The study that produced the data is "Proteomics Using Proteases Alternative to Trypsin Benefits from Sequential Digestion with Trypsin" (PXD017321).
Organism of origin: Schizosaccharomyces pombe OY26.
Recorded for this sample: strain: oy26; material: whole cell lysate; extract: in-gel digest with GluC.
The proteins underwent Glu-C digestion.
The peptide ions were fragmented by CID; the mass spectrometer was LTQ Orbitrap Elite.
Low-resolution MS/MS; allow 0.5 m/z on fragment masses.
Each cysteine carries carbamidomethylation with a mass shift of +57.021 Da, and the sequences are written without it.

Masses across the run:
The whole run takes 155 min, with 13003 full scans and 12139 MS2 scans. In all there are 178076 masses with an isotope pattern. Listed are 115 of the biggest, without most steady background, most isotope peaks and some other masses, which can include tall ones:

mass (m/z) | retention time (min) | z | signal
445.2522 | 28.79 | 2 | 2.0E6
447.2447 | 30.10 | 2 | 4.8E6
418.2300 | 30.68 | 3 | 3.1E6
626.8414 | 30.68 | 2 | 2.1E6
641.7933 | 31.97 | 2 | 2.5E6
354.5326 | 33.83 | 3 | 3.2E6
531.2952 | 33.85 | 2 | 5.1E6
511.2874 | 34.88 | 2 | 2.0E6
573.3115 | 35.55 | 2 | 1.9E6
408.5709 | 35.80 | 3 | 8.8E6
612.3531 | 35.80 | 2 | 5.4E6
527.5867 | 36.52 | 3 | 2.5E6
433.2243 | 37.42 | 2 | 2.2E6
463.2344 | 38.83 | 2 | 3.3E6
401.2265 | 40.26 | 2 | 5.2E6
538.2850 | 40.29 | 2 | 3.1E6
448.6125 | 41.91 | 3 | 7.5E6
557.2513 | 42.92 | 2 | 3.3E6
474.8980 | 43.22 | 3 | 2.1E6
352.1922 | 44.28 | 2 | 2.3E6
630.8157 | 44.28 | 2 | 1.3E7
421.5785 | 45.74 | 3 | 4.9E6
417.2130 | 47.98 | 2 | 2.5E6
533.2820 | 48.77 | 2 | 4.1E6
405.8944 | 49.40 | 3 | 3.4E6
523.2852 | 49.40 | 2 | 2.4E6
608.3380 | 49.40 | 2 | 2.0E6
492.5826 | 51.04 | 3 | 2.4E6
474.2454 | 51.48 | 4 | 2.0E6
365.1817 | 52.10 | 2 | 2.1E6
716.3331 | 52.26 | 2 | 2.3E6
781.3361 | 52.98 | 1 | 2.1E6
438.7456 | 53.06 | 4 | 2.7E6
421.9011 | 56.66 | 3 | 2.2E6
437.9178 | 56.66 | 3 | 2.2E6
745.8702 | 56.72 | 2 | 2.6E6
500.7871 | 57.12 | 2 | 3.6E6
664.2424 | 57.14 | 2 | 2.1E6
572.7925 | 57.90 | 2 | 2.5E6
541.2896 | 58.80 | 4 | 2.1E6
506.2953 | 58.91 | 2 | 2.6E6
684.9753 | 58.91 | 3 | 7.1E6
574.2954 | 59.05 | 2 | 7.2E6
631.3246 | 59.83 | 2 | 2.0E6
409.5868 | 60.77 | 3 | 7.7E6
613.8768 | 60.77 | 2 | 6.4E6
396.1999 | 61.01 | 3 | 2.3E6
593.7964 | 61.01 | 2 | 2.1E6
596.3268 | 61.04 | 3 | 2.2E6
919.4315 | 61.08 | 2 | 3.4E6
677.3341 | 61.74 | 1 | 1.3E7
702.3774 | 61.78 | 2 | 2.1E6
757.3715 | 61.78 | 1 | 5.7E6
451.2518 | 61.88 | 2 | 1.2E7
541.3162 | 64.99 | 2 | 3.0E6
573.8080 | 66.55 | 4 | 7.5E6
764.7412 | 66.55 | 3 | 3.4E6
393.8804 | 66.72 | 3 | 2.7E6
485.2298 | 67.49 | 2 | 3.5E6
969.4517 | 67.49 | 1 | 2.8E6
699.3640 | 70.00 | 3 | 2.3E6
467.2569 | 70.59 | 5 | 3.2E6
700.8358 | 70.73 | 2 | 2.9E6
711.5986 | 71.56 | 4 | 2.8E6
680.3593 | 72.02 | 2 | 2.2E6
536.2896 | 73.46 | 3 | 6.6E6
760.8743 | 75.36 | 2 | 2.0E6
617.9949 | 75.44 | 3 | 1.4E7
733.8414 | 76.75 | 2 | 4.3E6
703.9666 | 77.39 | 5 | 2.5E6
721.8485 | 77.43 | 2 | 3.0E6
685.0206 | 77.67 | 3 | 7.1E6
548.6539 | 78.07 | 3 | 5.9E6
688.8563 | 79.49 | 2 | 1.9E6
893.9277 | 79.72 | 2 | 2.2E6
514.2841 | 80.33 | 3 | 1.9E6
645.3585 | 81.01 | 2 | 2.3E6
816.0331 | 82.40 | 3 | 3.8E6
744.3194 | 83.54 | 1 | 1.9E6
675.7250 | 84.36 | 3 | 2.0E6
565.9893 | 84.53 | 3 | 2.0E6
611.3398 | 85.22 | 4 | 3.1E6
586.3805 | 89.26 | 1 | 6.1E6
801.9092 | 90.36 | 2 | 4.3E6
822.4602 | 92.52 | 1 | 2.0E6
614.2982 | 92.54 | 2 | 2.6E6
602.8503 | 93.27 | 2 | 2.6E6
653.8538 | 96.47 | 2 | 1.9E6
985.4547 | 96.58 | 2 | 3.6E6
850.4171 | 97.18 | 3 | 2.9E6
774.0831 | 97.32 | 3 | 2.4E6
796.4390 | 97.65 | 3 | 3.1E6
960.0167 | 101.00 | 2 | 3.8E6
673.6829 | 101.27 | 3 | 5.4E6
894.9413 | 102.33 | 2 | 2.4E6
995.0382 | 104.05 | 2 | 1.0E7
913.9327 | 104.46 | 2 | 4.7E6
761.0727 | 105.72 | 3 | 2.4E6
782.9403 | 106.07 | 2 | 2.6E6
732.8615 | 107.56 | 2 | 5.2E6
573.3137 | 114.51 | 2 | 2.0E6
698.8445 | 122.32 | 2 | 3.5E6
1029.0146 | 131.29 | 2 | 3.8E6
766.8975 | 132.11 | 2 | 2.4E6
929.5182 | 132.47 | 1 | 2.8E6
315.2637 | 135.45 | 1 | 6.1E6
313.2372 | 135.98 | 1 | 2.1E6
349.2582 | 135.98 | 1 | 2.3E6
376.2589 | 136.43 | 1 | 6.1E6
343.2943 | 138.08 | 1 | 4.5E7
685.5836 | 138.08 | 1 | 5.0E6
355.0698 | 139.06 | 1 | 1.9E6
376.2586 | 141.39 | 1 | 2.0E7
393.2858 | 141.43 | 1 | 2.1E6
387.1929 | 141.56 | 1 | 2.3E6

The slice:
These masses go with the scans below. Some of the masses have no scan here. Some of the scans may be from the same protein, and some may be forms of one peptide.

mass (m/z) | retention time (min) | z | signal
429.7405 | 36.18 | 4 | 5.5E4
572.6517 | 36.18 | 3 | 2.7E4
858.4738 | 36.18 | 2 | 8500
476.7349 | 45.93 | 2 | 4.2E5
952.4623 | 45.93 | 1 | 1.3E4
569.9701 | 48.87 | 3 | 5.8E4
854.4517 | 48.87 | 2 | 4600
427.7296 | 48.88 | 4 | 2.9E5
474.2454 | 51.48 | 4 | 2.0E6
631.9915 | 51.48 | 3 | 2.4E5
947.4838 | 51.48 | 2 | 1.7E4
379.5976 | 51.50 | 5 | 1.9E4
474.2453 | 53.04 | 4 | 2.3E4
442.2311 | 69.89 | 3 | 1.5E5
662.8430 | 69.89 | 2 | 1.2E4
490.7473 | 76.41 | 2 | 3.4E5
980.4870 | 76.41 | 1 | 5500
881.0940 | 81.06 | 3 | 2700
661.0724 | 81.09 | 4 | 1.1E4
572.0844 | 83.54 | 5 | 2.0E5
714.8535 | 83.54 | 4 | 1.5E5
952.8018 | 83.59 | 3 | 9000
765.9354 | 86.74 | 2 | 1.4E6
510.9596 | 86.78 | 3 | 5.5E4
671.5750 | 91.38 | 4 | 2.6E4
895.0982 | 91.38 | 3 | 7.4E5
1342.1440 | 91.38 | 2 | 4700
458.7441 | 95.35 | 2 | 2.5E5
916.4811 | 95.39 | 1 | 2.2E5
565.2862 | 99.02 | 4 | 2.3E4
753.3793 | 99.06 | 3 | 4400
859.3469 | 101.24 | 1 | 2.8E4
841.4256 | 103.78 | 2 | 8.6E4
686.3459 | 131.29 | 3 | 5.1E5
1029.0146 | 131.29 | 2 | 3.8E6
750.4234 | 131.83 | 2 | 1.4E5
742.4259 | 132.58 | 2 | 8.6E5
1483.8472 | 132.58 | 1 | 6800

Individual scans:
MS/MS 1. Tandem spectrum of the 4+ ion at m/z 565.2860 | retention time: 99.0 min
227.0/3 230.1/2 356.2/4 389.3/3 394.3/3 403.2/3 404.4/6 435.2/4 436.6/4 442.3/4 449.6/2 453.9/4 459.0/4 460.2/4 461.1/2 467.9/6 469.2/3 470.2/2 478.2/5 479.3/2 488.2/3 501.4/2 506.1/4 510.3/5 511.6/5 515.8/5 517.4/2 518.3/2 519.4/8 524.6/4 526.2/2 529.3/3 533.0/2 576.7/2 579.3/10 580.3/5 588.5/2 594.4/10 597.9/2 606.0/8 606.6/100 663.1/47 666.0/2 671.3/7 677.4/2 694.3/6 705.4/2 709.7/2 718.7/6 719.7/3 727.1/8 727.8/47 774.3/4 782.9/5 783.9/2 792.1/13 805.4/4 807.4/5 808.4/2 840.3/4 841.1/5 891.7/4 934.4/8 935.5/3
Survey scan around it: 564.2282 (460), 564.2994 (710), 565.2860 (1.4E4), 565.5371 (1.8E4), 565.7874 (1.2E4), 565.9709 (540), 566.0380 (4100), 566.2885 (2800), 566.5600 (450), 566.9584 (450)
Peaks accounted for: 435.2 = y3 +MRE; 694.3 = y5 +MK; 807.4 = y6 +L; 606.6 = y10^2+; 663.1 = y11^2+ +I; 727.8 = y12^2+ +E; 792.1 = y13^2+ +E; 594.4 = y15^3+ +TP; 478.2 = b4; 579.3 = b5 +T; 805.4 = b7 +PE; 934.4 = b8 +E; 460.2 = b4-H2O; 479.3 = b4 isotope; 580.3 = b5 isotope; 808.4 = y6 isotope; 935.5 = b8 isotope
First choice: TKTFTPEEISSMVLMKMRE (99%)
From: Probable heat shock protein ssa2 (ssa2, O59855)

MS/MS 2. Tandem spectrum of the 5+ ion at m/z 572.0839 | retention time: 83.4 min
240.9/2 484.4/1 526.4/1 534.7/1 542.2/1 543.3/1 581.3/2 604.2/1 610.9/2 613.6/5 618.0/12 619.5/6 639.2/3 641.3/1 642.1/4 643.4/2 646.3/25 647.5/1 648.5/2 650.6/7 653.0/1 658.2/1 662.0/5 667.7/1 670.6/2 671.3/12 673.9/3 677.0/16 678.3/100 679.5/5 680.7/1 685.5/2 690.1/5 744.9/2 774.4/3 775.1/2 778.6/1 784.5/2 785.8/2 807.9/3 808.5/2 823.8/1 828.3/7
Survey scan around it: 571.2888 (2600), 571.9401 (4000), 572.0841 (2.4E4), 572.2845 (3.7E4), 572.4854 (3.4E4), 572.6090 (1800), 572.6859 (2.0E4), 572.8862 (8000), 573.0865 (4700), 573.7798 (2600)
Peaks accounted for: 619.5 = b13^2+; 677.0 = b14^2+ +D; 807.9 = b16^2+ +FD
First choice: VKATAGDTHLGGEDFDSRLVNHFIQE (90%)
From: Probable heat shock protein ssa2 (ssa2, O59855)

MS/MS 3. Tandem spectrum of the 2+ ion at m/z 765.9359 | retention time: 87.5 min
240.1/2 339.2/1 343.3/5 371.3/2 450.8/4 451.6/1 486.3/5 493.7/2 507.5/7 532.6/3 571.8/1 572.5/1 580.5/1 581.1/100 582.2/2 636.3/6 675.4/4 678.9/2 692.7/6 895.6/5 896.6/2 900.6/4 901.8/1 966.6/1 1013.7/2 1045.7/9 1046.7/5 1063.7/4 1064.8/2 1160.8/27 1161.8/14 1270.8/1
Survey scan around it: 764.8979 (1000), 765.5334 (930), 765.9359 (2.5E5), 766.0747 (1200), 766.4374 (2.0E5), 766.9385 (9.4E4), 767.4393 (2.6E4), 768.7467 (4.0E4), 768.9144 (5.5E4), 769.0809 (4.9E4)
Peaks accounted for: 486.3 = y4; 895.6 = y8; 966.6 = y9 +A; 1063.7 = y10 +P; 532.6 = y10^2+; 1160.8 = y11 +P; 581.1 = y11^2+; 1045.7 = b11; 1270.8 = b13 +PQ; 692.7 = b14^2+ +I; 343.3 = a4; 896.6 = y8 isotope; 1064.8 = y10 isotope; 1161.8 = y11 isotope
First choice: LSGIPPAPRGVPQIE (99%)
From: Probable heat shock protein ssa2 (ssa2, O59855) (or a close relative)

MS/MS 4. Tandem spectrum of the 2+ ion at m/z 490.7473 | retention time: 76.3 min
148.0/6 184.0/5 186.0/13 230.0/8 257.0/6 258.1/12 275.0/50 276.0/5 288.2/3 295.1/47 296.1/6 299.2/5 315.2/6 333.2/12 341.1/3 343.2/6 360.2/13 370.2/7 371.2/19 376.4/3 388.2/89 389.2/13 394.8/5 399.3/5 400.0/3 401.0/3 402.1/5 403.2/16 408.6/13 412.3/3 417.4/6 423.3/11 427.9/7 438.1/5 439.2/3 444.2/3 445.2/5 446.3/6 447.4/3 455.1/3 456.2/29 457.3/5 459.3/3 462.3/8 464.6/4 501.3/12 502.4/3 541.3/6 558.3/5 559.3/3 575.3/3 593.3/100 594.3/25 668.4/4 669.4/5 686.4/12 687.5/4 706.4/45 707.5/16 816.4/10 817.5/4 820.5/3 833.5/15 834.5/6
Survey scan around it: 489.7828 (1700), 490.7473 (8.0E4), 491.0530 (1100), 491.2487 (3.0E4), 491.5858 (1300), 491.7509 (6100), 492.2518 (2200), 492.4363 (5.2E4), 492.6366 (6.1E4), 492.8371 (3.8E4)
Peaks accounted for: 295.1 = y2 +FE; 423.3 = y3 +K; 593.3 = y5 +LG; 706.4 = y6 +L; 820.5 = y7 +N; 275.0 = b2 +CN; 388.2 = b3 +L; 501.3 = b4 +L; 558.3 = b5 +G; 686.4 = b6 +K; 833.5 = b7 +F; 462.3 = y4-H2O; 575.3 = y5-H2O; 257.0 = b2-H2O; 258.1 = b2-NH3; 370.2 = b3-H2O; 371.2 = b3-NH3; 541.3 = b5-NH3; 668.4 = b6-H2O; 669.4 = b6-NH3; 816.4 = b7-NH3; 360.2 = a3; 389.2 = b3 isotope; 502.4 = b4 isotope; 594.3 = y5 isotope; 687.5 = b6 isotope; 707.5 = y6 isotope; 817.5 = b7-NH3 isotope; 834.5 = b7 isotope
First choice: CNLLGKFE (99%)
From: Probable heat shock protein ssa2 (ssa2, O59855) (or a close relative)

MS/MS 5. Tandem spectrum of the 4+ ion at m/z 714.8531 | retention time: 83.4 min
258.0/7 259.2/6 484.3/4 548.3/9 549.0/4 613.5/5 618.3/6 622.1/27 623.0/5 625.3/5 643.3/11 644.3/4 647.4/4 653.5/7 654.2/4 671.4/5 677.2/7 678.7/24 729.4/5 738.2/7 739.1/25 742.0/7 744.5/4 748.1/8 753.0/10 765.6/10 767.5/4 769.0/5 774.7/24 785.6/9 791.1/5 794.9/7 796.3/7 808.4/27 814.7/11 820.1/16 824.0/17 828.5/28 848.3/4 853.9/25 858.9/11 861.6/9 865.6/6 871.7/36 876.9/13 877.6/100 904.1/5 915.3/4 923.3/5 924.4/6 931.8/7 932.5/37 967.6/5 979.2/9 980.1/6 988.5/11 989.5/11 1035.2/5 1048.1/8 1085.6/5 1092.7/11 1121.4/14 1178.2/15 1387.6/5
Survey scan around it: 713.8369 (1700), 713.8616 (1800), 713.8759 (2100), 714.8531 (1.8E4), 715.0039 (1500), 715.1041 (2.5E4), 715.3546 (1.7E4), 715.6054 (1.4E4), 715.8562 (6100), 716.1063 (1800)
Peaks accounted for: 753.0 = y12^2+; 988.5 = y17^2+; 739.1 = y19^3+ +TH; 820.1 = y22^3+ +AGD; 643.3 = b7; 744.5 = b8 +T; 1092.7 = b21^2+; 774.7 = b22^3+ +H; 625.3 = b7-H2O; 622.1 = y10^2+ or y16^3+; 644.3 = b7 isotope
First choice: VKATAGDTHLGGEDFDSRLVNHFIQE (99%)
From: Probable heat shock protein ssa2 (ssa2, O59855)

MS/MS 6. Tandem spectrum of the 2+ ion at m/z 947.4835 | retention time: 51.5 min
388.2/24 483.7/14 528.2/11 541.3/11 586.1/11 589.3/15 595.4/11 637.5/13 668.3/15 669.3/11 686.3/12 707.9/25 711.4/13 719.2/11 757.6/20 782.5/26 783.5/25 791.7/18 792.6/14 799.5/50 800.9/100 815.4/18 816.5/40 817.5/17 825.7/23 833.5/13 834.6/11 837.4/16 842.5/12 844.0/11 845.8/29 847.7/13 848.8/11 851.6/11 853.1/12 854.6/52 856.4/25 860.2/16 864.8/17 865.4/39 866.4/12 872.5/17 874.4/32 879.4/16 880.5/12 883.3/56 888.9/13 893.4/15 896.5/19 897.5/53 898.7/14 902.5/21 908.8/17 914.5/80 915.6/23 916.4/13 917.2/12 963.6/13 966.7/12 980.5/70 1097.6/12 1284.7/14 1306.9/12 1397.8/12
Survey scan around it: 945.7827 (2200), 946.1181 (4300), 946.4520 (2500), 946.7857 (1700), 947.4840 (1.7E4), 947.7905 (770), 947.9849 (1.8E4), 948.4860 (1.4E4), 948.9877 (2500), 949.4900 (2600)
Peaks accounted for: 980.5 = y8; 854.6 = y14^2+; 799.5 = b7; 914.5 = b8 +D; 800.9 = b14^2+; 874.4 = b15^2+ +F; 782.5 = b7-NH3; 896.5 = b8-H2O; 897.5 = b8-NH3; 1397.8 = b12-NH3; 915.6 = b8 isotope
First choice: GERARTKDCNLLGKFE (90%)
From: Probable heat shock protein ssa2 (ssa2, O59855) (or a close relative)

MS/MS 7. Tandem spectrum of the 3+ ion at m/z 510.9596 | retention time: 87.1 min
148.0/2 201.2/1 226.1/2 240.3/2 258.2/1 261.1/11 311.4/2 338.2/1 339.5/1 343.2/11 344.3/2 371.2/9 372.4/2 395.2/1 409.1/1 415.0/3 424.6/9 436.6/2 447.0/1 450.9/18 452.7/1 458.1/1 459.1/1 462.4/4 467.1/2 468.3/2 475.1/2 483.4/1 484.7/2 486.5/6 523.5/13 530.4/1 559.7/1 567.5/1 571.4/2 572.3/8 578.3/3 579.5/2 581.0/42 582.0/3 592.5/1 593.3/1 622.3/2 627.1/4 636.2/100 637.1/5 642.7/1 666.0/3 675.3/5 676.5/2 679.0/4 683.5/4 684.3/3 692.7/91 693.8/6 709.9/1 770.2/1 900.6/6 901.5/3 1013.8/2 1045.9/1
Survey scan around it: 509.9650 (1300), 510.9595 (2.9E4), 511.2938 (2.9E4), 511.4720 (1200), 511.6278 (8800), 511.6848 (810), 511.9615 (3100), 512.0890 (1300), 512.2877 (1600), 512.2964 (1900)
The same neutral mass as scan 3, at another charge and at about the same time. Shared peaks include scan 3's b14^2+, y4 and y11^2+.
Peaks accounted for: 261.1 = y2 +IE; 486.5 = y4 +PQ; 581.0 = y11^2+; 666.0 = y13^2+ +GI; 371.2 = b4; 692.7 = b14^2+; 683.5 = b14-H2O^2+; 343.2 = a4; 523.5 = b11^2+ or y10-H2O^2+; 636.2 = b13^2+ or b7
First choice: LSGIPPAPRGVPQIE (99%)
From: Probable heat shock protein ssa2 (ssa2, O59855) (or a close relative)

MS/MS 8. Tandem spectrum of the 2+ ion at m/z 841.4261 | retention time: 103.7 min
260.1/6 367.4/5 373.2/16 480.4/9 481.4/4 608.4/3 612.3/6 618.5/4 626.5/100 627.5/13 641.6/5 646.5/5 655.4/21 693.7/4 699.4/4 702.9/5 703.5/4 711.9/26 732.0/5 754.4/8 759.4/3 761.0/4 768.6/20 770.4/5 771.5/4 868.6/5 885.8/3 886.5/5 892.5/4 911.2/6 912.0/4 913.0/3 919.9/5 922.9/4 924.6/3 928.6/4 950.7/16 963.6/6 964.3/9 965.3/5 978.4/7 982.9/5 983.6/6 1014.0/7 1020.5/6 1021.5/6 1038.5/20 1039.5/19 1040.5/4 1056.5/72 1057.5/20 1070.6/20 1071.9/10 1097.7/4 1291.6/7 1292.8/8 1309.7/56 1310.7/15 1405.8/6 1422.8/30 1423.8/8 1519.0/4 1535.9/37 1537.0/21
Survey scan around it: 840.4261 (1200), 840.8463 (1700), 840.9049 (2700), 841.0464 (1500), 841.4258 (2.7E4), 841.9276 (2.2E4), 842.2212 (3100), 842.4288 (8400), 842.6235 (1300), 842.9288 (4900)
Peaks accounted for: 260.1 = y2 +IQ; 373.2 = y3 +L; 626.5 = y6 +PGV; 754.4 = y7 +Q; 868.6 = y8 +N; 983.6 = y9 +D; 1070.6 = y10 +S; 612.3 = b5; 699.4 = b6 +S; 928.6 = b8 +DN; 1056.5 = b9 +Q; 1309.7 = b12 +PGV; 1422.8 = b13 +L; 1535.9 = b14 +I; 608.4 = y6-H2O; 1038.5 = b9-H2O; 1291.6 = b12-H2O; 1292.8 = b12-NH3; 1405.8 = b13-NH3; 627.5 = y6 isotope; 1057.5 = b9 isotope; 1310.7 = b12 isotope; 1423.8 = b13 isotope; 1537.0 = b14 isotope
First choice: IFSTYSDNQPGVLIQ (99%)
From: Probable heat shock protein ssa2 (ssa2, O59855)

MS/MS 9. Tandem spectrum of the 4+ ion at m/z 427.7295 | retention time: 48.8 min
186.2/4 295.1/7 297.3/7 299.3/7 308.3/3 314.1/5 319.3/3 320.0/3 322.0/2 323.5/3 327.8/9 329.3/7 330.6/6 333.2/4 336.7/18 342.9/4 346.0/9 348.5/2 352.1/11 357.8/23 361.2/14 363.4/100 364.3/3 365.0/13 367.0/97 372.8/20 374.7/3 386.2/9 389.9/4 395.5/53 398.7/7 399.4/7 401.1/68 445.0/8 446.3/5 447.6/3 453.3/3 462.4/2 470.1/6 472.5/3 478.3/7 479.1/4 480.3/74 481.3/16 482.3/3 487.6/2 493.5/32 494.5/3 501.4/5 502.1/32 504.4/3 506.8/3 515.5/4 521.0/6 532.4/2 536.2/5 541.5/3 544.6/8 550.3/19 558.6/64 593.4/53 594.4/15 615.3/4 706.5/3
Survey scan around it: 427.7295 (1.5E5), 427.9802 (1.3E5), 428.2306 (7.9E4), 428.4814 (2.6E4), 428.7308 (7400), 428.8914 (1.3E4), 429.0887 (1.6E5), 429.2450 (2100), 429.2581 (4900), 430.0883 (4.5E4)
Against scan 4, the neutral mass is about 727.41 Da heavier. Recurring here: scan 4's y2, y5 and y6.
Peaks accounted for: 295.1 = y2 +FE; 480.3 = y4 +GK; 593.4 = y5 +L; 706.5 = y6 +L; 365.0 = b6^2+; 502.1 = b8^2+ +CN; 558.6 = b9^2+ +L; 372.8 = b9^3+; 481.3 = y4 isotope; 594.4 = y5 isotope
First choice: RARTKDCNLLGKFE (99%)
From: Probable heat shock protein ssa2 (ssa2, O59855) (or a close relative)

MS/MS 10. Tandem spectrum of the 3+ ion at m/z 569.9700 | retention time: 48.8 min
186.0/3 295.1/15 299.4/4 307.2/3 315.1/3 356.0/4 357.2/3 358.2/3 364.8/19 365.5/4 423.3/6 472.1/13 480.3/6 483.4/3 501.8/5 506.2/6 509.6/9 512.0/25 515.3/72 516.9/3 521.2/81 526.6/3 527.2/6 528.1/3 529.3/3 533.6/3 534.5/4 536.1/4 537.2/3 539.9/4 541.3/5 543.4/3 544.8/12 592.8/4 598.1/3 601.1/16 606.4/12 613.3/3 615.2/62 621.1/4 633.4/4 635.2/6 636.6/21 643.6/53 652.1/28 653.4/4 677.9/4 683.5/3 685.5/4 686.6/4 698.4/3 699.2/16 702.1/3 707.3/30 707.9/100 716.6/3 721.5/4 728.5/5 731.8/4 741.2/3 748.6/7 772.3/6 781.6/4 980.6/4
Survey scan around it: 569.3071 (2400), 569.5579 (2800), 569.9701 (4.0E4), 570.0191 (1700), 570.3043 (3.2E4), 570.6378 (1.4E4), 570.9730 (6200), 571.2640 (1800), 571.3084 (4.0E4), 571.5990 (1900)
The same neutral mass as scan 9, at another charge and at about the same time. The peaks in common include that scan's b6^2+, b8^2+, y2 and y4.
Peaks accounted for: 295.1 = y2 +FE; 423.3 = y3 +K; 480.3 = y4 +G; 980.6 = y8; 613.3 = b5; 728.5 = b6 +D; 364.8 = b6^2+; 501.8 = b8^2+ +CN; 615.2 = b10^2+ +LL; 643.6 = b11^2+ +G; 707.3 = b12^2+ +K; 472.1 = b12^3+; 521.2 = b13^3+ +F; 699.2 = b12-NH3^2+
First choice: RARTKDCNLLGKFE (99%)
From: Probable heat shock protein ssa2 (ssa2, O59855) (or a close relative)

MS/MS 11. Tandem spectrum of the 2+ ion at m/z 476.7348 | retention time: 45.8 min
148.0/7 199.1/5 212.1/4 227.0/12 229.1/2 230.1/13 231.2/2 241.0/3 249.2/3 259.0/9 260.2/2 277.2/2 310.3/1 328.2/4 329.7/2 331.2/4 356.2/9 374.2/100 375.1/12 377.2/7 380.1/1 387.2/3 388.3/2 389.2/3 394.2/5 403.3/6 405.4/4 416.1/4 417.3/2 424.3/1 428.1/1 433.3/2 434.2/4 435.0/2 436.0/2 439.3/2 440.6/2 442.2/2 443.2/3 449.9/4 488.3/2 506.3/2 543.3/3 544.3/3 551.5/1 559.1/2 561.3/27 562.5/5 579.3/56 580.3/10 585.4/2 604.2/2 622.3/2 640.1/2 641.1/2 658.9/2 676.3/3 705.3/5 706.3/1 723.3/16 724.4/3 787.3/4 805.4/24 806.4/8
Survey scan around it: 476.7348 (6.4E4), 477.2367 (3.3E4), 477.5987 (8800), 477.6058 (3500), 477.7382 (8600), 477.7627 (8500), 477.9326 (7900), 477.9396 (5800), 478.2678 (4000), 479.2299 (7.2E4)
Peaks accounted for: 148.0 = y1 +E; 374.2 = y3 +PE; 622.3 = y5 +FT; 723.3 = y6 +T; 230.1 = b2 +TK; 331.2 = b3 +T; 579.3 = b5 +FT; 676.3 = b6 +P; 805.4 = b7 +E; 259.0 = y2-H2O; 356.2 = y3-H2O; 705.3 = y6-H2O; 212.1 = b2-H2O; 561.3 = b5-H2O; 787.3 = b7-H2O; 375.1 = y3 isotope; 562.5 = b5-H2O isotope; 580.3 = b5 isotope; 706.3 = y6-H2O isotope; 724.4 = y6 isotope; 806.4 = b7 isotope
First choice: TKTFTPEE (99%)
From: Probable heat shock protein ssa2 (ssa2, O59855) (or a close relative)

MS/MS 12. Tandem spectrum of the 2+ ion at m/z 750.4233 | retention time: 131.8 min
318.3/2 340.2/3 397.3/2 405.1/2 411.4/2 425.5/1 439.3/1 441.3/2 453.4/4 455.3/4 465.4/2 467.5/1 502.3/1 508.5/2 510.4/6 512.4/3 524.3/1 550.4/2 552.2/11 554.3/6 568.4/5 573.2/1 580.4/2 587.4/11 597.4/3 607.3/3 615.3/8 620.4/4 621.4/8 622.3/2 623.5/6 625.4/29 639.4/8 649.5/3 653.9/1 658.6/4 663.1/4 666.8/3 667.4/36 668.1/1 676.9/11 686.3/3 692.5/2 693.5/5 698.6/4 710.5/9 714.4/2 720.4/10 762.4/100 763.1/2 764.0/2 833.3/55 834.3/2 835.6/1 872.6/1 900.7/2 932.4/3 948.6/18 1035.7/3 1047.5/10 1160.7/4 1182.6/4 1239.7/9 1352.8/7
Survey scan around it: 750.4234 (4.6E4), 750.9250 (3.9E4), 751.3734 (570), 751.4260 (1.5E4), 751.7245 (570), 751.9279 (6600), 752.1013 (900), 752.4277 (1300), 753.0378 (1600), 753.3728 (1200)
Peaks accounted for: 552.2 = y5; 762.4 = y7 +PL; 833.3 = y8 +A; 932.4 = y9 +V; 1047.5 = y10 +D; 1160.7 = y11 +L; 340.2 = b3 +LLL; 453.4 = b4 +L; 568.4 = b5 +D; 667.4 = b6 +V; 835.6 = b8 +AP; 948.6 = b9 +L; 1035.7 = b10 +S; 1182.6 = b11 +M[+15.9949]; 1239.7 = b12 +G; 1352.8 = b13 +I; 550.4 = b5-H2O; 649.5 = b6-H2O; 720.4 = b7-H2O; 639.4 = a6; 710.5 = a7; 834.3 = y8 isotope
First choice: LLLLDVAPLSM[+15.9949]GIE (99%)
From: Probable heat shock protein ssa2 (ssa2, O59855)

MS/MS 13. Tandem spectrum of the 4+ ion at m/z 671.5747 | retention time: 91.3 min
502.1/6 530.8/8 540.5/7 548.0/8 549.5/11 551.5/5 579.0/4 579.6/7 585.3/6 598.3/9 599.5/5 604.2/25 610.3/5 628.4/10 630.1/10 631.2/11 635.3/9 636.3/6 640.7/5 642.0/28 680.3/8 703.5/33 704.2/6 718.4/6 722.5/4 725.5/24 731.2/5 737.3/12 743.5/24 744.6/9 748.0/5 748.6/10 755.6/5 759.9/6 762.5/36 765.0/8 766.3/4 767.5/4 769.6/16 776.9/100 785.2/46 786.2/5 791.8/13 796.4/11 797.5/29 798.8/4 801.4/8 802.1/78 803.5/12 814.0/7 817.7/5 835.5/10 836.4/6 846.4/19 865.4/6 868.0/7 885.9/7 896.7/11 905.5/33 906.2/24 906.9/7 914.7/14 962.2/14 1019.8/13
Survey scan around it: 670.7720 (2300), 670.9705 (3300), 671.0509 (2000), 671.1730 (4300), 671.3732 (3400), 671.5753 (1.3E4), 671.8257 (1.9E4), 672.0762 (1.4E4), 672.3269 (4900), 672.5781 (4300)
Peaks accounted for: 718.4 = y6; 865.4 = y7 +F; 703.5 = y12^2+; 785.2 = y13^2+ +Y; 835.5 = y14^2+ +T; 885.9 = y15^2+ +T; 914.7 = y16^2+ +G; 628.4 = b6; 743.5 = b7 +D; 905.5 = y16-H2O^2+; 631.2 = y5 or b12-H2O^2+; 744.6 = b7 isotope
First choice: [+42.0106]-SKSIGIDLGTTYSCVGHFSNNRVE (98%)
From: Probable heat shock protein ssa2 (ssa2, O59855) (or a close relative)

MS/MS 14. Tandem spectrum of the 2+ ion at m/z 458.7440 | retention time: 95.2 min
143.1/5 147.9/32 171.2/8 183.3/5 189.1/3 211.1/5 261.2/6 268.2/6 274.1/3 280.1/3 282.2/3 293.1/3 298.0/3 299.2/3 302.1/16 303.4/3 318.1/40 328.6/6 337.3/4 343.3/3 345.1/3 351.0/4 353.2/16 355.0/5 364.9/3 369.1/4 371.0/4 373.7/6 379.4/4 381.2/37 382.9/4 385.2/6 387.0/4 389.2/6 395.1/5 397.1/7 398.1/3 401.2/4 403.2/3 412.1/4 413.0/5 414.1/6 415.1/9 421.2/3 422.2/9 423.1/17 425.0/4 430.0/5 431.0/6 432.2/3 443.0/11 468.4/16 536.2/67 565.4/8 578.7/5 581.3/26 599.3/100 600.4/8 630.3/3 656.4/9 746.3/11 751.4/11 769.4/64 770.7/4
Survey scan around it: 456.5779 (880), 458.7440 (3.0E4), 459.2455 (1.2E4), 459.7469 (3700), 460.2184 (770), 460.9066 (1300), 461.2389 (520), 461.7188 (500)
Relative to scan 12, this peptide measures about 583.36 Da lighter. Shifted by that mass: that scan's b11 to 599.3 (b6 here), b12 to 656.4 (b7 here), b13 to 769.4 (b8 here).
Peaks accounted for: 147.9 = y1 +E; 261.2 = y2 +I; 318.1 = y3 +G; 536.2 = y5 +SM; 746.3 = y7 +PL; 171.2 = b2 +VA; 268.2 = b3 +P; 381.2 = b4 +L; 468.4 = b5 +S; 599.3 = b6 +M; 656.4 = b7 +G; 769.4 = b8 +I; 581.3 = b6-H2O; 751.4 = b8-H2O; 143.1 = a2; 600.4 = b6 isotope
First choice: VAPLSMGIE (99%)
From: Probable heat shock protein ssa2 (ssa2, O59855)

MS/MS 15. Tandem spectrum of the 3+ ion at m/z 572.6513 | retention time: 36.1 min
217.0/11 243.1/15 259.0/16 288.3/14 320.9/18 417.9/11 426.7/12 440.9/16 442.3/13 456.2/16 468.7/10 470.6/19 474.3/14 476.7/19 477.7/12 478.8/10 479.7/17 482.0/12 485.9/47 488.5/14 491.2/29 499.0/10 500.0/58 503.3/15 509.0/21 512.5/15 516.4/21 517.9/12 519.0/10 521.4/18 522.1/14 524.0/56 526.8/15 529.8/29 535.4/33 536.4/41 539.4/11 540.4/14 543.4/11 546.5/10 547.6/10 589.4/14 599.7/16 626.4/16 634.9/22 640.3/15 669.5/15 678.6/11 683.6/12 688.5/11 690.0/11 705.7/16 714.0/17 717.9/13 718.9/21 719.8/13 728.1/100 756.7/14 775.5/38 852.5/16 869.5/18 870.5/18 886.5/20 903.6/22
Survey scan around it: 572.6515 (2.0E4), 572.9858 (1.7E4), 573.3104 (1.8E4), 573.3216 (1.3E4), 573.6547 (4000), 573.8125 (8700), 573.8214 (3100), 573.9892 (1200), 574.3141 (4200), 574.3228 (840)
Peaks accounted for: 640.3 = b5; 320.9 = b5^2+; 535.4 = b9^2+; 634.9 = b11^2+ +KA; 678.6 = b12^2+ +S; 728.1 = b13^2+ +V; 485.9 = b13^3+; 524.0 = b14^3+ +N
First choice: RVLRDSKVDKASVNE (99%)
From: Probable heat shock protein ssa2 (ssa2, O59855)

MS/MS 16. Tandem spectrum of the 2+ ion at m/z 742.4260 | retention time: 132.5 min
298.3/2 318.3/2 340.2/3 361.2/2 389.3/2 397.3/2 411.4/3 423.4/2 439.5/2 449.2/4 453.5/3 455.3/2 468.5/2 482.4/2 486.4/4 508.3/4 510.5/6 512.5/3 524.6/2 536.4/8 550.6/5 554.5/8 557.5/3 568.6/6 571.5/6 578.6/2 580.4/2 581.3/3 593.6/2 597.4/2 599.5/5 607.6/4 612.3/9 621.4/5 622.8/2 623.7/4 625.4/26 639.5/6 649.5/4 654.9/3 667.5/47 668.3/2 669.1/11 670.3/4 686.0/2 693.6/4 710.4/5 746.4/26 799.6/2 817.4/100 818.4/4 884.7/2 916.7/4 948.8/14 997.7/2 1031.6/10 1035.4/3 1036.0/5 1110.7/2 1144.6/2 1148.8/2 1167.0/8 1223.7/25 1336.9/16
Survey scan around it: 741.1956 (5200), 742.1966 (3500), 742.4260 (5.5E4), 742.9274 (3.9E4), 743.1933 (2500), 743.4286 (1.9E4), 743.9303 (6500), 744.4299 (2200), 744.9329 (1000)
Against scan 12, the neutral mass is about 15.99 Da lighter. Recurring here: scan 12's b3, b4, b5, b6 and b9. Shifted by that mass: that scan's b11 to 1167.0, b12 to 1223.7, b13 to 1336.9, y5 to 536.4, y7 to 746.4.
Peaks accounted for: 318.3 = y3 +GIE; 449.2 = y4 +M; 536.4 = y5 +S; 746.4 = y7 +PL; 817.4 = y8 +A; 916.7 = y9 +V; 1031.6 = y10 +D; 340.2 = b3 +LLL; 453.5 = b4 +L; 568.6 = b5 +D; 667.5 = b6 +V; 948.8 = b9 +APL; 1167.0 = b11 +SM; 1223.7 = b12 +G; 1336.9 = b13 +I; 550.6 = b5-H2O; 1148.8 = b11-H2O; 639.5 = a6; 668.3 = b6 isotope; 818.4 = y8 isotope
First choice: LLLLDVAPLSMGIE (99%)
From: Probable heat shock protein ssa2 (ssa2, O59855)

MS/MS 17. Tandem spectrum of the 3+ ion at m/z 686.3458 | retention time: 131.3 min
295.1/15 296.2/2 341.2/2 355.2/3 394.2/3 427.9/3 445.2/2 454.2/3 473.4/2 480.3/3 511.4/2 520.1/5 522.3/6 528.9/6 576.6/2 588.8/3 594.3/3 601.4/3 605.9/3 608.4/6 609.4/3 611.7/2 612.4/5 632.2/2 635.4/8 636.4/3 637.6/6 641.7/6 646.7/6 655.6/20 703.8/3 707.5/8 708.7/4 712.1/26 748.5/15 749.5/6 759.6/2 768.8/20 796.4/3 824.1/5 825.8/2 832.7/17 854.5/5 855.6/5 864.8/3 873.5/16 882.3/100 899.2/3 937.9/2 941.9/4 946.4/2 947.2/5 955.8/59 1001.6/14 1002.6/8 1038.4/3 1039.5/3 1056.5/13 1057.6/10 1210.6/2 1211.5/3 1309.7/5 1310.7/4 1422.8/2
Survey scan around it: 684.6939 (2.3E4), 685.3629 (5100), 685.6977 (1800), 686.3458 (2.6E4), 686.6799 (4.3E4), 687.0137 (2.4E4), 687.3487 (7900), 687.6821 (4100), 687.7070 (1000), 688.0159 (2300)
Against scan 8, this peptide measures about 375.18 Da heavier. Shared peaks include that scan's b5, b9, b12 and b13. Moved by the same mass: scan 8's y2 to 635.4 (y5 here), y3 to 748.5 (y6 here), y6 to 1001.6 (y9 here).
Peaks accounted for: 295.1 = y2 +FE; 394.2 = y3 +V; 522.3 = y4 +Q; 635.4 = y5 +I; 748.5 = y6 +L; 1001.6 = y9 +PGV; 612.4 = b5; 1056.5 = b9; 528.9 = b9^2+; 1210.6 = b11 +PG; 605.9 = b11^2+; 1309.7 = b12 +V; 655.6 = b12^2+; 1422.8 = b13 +L; 712.1 = b13^2+; 768.8 = b14^2+ +I; 832.7 = b15^2+ +Q; 882.3 = b16^2+ +V; 955.8 = b17^2+ +F; 594.3 = b5-H2O; 796.4 = b7-H2O; 1039.5 = b9-NH3; 636.4 = y5 isotope; 749.5 = y6 isotope; 1002.6 = y9 isotope; 1057.6 = b9 isotope; 1310.7 = b12 isotope
First choice: IFSTYSDNQPGVLIQVFE (90%)
From: Probable heat shock protein ssa2 (ssa2, O59855)

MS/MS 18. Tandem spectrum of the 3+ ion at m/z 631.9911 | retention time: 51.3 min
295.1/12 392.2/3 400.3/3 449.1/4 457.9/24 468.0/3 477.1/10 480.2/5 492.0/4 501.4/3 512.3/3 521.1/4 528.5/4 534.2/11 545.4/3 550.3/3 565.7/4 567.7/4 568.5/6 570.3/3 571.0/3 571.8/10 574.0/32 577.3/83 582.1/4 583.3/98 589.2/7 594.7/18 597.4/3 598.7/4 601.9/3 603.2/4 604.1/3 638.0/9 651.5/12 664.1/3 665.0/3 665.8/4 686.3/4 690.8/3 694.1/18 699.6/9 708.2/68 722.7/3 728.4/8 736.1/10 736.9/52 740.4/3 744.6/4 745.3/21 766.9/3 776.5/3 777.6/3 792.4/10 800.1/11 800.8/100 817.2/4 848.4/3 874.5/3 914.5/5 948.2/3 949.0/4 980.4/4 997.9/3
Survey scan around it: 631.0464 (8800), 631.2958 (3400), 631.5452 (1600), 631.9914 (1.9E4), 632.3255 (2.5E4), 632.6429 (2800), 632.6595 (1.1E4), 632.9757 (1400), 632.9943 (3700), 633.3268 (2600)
The same neutral mass as scan 6, in a different charge state and at about the same time. Recurring here: that scan's b8, b14^2+ and y8.
Peaks accounted for: 295.1 = y2 +FE; 480.2 = y4 +GK; 980.4 = y8; 776.5 = y13^2+; 570.3 = b5; 914.5 = b8 +TKD; 457.9 = b8^2+; 594.7 = b10^2+ +CN; 651.5 = b11^2+ +L; 708.2 = b12^2+ +L; 736.9 = b13^2+ +G; 800.8 = b14^2+ +K; 534.2 = b14^3+; 583.3 = b15^3+ +F
First choice: GERARTKDCNLLGKFE (99%)
From: Probable heat shock protein ssa2 (ssa2, O59855) (or a close relative)

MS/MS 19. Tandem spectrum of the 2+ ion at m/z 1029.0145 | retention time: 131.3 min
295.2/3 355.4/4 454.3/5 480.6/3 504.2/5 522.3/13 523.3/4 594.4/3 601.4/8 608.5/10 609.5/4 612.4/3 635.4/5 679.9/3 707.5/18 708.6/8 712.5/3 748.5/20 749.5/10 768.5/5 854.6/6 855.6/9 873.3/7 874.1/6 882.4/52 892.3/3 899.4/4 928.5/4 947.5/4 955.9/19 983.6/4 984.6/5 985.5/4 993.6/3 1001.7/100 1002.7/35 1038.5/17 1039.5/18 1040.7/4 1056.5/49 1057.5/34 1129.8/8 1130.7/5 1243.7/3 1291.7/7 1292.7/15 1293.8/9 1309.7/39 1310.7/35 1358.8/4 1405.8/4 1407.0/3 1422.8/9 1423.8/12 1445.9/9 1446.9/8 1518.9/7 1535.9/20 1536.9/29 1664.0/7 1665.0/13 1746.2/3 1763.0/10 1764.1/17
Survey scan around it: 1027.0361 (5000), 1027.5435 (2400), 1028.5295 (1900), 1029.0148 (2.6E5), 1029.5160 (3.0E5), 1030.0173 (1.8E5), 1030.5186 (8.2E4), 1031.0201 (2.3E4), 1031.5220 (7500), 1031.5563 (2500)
The same neutral mass as scan 17, in a different charge state and at about the same time. Shared peaks include scan 17's b9, b12, b13, y2, y4, y5, y6 and y9.
Peaks accounted for: 295.2 = y2 +FE; 522.3 = y4 +QV; 635.4 = y5 +I; 748.5 = y6 +L; 1001.7 = y9 +PGV; 1129.8 = y10 +Q; 1243.7 = y11 +N; 1358.8 = y12 +D; 1445.9 = y13 +S; 612.4 = b5; 928.5 = b8 +SDN; 1056.5 = b9 +Q; 1309.7 = b12 +PGV; 1422.8 = b13 +L; 1535.9 = b14 +I; 1664.0 = b15 +Q; 1763.0 = b16 +V; 504.2 = y4-H2O; 983.6 = y9-H2O; 984.6 = y9-NH3; 594.4 = b5-H2O; 1038.5 = b9-H2O; 1039.5 = b9-NH3; 1291.7 = b12-H2O; 1292.7 = b12-NH3; 1405.8 = b13-NH3; 1518.9 = b14-NH3; 523.3 = y4 isotope; 749.5 = y6 isotope; 985.5 = y9-NH3 isotope; 1002.7 = y9 isotope; 1057.5 = b9 isotope; 1130.7 = y10 isotope; 1293.8 = b12-NH3 isotope; 1310.7 = b12 isotope; 1407.0 = b13-NH3 isotope; 1446.9 = y13 isotope
First choice: IFSTYSDNQPGVLIQVFE (99%)
From: Probable heat shock protein ssa2 (ssa2, O59855)

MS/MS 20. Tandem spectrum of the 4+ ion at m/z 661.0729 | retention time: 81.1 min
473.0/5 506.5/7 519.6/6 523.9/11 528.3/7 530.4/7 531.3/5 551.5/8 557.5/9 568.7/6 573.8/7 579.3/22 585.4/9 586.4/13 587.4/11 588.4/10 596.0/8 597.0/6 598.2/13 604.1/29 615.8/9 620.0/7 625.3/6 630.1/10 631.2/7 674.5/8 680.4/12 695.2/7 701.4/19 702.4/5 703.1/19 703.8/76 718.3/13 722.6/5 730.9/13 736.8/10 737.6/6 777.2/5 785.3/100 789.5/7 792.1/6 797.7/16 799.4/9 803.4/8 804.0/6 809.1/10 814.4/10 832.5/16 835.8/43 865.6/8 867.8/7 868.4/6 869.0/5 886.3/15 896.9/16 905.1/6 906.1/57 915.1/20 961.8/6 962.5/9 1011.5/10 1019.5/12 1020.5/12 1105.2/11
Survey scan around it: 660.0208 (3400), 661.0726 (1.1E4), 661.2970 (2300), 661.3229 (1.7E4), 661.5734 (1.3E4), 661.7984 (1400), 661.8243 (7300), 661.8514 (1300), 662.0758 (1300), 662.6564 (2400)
Relative to scan 13, the neutral mass is about 42.01 Da lighter. The peaks in common include scan 13's y6, y7, y12^2+, y13^2+, y14^2+ and y15^2+. Shifted by that mass: scan 13's b6 to 586.4, b7 to 701.4.
Peaks accounted for: 718.3 = y6; 865.6 = y7 +F; 530.4 = y9^2+ +GH; 703.8 = y12^2+ +SCV; 785.3 = y13^2+ +Y; 523.9 = y13^3+; 835.8 = y14^2+ +T; 557.5 = y14^3+; 886.3 = y15^2+ +T; 586.4 = b6; 701.4 = b7 +D; 814.4 = b8 +L; 792.1 = b15^2+; 702.4 = b7 isotope
First choice: SKSIGIDLGTTYSCVGHFSNNRVE (99%)
From: Probable heat shock protein ssa2 (ssa2, O59855) (or a close relative)

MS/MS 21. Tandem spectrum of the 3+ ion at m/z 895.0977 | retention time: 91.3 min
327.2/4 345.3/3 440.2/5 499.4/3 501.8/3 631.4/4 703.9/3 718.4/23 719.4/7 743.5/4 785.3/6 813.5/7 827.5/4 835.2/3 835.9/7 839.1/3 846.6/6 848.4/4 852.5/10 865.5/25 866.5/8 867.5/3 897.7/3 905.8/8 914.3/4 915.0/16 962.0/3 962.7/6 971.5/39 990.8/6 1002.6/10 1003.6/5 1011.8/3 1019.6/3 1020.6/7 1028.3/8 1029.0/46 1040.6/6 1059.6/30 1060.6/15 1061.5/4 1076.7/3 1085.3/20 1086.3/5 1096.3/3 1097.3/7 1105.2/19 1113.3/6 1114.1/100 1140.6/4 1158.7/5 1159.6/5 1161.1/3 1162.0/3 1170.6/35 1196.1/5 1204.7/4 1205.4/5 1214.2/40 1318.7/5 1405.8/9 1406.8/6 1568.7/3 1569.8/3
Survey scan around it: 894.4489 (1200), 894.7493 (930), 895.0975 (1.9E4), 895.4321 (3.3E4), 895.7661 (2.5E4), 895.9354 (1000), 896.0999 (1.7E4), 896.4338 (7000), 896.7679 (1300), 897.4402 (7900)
The same neutral mass as scan 13, at another charge and at about the same time. Shared peaks include scan 13's b7, y6 and y7.
Peaks accounted for: 718.4 = y6; 865.5 = y7 +F; 1002.6 = y8 +H; 501.8 = y8^2+; 1059.6 = y9 +G; 1158.7 = y10 +V; 1318.7 = y11 +C; 1405.8 = y12 +S; 1568.7 = y13 +Y; 1085.3 = y19^2+; 852.5 = y23^3+; 345.3 = b3 +[+42.0106]-SKS; 743.5 = b7; 848.4 = y7-NH3; 1140.6 = y10-H2O; 962.0 = y17-H2O^2+; 1161.1 = y21-H2O^2+; 327.2 = b3-H2O; 440.2 = b4-H2O; 719.4 = y6 isotope; 866.5 = y7 isotope; 1003.6 = y8 isotope; 1060.6 = y9 isotope; 1406.8 = y12 isotope; 1569.8 = y13 isotope
First choice: [+42.0106]-SKSIGIDLGTTYSCVGHFSNNRVE (99%)
From: Probable heat shock protein ssa2 (ssa2, O59855) (or a close relative)

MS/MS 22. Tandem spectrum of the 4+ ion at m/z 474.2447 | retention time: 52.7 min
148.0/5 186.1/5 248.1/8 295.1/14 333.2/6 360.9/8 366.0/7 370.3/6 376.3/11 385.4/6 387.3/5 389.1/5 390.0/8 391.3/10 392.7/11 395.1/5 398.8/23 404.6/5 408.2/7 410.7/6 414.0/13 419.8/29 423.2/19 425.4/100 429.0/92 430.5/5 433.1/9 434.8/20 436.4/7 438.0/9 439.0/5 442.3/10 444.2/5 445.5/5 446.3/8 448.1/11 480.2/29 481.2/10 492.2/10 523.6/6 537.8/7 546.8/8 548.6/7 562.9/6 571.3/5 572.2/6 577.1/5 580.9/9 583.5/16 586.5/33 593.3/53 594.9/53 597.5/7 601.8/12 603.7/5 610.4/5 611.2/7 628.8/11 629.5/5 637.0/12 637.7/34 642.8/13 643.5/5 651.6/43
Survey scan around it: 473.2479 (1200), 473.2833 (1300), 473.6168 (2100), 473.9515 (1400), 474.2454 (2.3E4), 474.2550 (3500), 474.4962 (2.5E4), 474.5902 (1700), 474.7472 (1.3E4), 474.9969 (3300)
Same neutral mass as scan 18, in a different charge state. Shared peaks include that scan's b10^2+, b11^2+, y2 and y4.
Peaks accounted for: 148.0 = y1 +E; 295.1 = y2 +F; 423.2 = y3 +K; 480.2 = y4 +G; 593.3 = y5 +L; 537.8 = b9^2+; 594.9 = b10^2+ +N; 651.6 = b11^2+ +L; 481.2 = y4 isotope
First choice: GERARTKDCNLLGKFE (99%)
From: Probable heat shock protein ssa2 (ssa2, O59855) (or a close relative)

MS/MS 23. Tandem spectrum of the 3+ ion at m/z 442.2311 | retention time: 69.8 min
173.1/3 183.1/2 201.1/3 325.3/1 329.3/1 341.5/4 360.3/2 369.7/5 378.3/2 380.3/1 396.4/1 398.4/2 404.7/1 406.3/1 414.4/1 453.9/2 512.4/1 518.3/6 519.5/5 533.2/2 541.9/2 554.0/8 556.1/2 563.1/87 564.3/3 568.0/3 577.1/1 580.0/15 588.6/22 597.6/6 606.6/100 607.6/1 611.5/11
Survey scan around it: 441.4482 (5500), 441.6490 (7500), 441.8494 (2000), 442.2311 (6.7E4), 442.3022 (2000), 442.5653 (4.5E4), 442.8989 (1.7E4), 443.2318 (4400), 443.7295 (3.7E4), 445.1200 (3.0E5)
Peaks accounted for: 519.5 = y8^2+; 606.6 = y10^2+ +SS; 201.1 = b2 +IS; 518.3 = b5 +SMV; 554.0 = y9-H2O^2+; 173.1 = a2; 563.1 = y9^2+ or y4
First choice: ISSMVLMKMRE (99%)
From: Probable heat shock protein ssa2 (ssa2, O59855)

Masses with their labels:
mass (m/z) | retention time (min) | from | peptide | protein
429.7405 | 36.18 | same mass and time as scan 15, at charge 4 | RVLRDSKVDKASVNE | ssa2
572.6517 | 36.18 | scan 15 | RVLRDSKVDKASVNE | ssa2
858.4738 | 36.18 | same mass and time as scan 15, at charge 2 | RVLRDSKVDKASVNE | ssa2
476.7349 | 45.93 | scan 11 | TKTFTPEE | ssa2 (or a close relative)
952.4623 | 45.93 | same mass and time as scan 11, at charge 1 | TKTFTPEE | ssa2 (or a close relative)
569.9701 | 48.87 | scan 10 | RARTKDCNLLGKFE | ssa2 (or a close relative)
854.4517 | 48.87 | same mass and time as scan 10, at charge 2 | RARTKDCNLLGKFE | ssa2 (or a close relative)
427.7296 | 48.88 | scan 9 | RARTKDCNLLGKFE | ssa2 (or a close relative)
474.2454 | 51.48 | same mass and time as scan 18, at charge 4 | GERARTKDCNLLGKFE | ssa2 (or a close relative)
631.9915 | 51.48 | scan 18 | GERARTKDCNLLGKFE | ssa2 (or a close relative)
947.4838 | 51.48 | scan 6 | GERARTKDCNLLGKFE | ssa2 (or a close relative)
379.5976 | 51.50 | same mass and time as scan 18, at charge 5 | GERARTKDCNLLGKFE | ssa2 (or a close relative)
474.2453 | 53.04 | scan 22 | GERARTKDCNLLGKFE | ssa2 (or a close relative)
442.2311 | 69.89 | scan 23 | ISSMVLMKMRE | ssa2
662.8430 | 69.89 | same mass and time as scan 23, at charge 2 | ISSMVLMKMRE | ssa2
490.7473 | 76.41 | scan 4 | CNLLGKFE | ssa2 (or a close relative)
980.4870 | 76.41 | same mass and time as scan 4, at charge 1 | CNLLGKFE | ssa2 (or a close relative)
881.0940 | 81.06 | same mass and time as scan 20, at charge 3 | SKSIGIDLGTTYSCVGHFSNNRVE | ssa2 (or a close relative)
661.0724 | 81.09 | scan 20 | SKSIGIDLGTTYSCVGHFSNNRVE | ssa2 (or a close relative)
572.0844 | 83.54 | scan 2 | VKATAGDTHLGGEDFDSRLVNHFIQE | ssa2
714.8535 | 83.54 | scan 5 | VKATAGDTHLGGEDFDSRLVNHFIQE | ssa2
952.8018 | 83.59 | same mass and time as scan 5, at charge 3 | VKATAGDTHLGGEDFDSRLVNHFIQE | ssa2
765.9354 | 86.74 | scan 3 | LSGIPPAPRGVPQIE | ssa2 (or a close relative)
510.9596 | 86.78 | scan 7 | LSGIPPAPRGVPQIE | ssa2 (or a close relative)
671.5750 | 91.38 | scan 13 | [+42.0106]-SKSIGIDLGTTYSCVGHFSNNRVE | ssa2 (or a close relative)
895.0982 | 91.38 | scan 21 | [+42.0106]-SKSIGIDLGTTYSCVGHFSNNRVE | ssa2 (or a close relative)
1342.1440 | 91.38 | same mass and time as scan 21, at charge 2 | [+42.0106]-SKSIGIDLGTTYSCVGHFSNNRVE | ssa2 (or a close relative)
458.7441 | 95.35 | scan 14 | VAPLSMGIE | ssa2
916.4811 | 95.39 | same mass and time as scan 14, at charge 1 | VAPLSMGIE | ssa2
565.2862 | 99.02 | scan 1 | TKTFTPEEISSMVLMKMRE | ssa2
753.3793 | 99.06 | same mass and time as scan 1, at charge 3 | TKTFTPEEISSMVLMKMRE | ssa2
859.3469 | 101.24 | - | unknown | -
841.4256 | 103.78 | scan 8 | IFSTYSDNQPGVLIQ | ssa2
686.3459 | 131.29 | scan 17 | IFSTYSDNQPGVLIQVFE | ssa2
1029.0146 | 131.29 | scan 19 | IFSTYSDNQPGVLIQVFE | ssa2
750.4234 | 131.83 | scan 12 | LLLLDVAPLSM[+15.9949]GIE | ssa2
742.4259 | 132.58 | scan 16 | LLLLDVAPLSMGIE | ssa2
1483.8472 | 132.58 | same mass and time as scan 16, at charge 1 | LLLLDVAPLSMGIE | ssa2

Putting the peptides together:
- Scans 1, 2, 3, 4, 5, 6, 7, 8, 9, 10, 11, 12, 13, 14, 15, 16, 17, 18, 19, 20, 21, 22 and 23: 14 peptides of Probable heat shock protein ssa2 (ssa2, O59855). These scans cover residues 2-25, 109-127, 217-242, 317-331, 389-402 and 425-473 of its 647 residues. 6 of the peptides could also come from a close relative.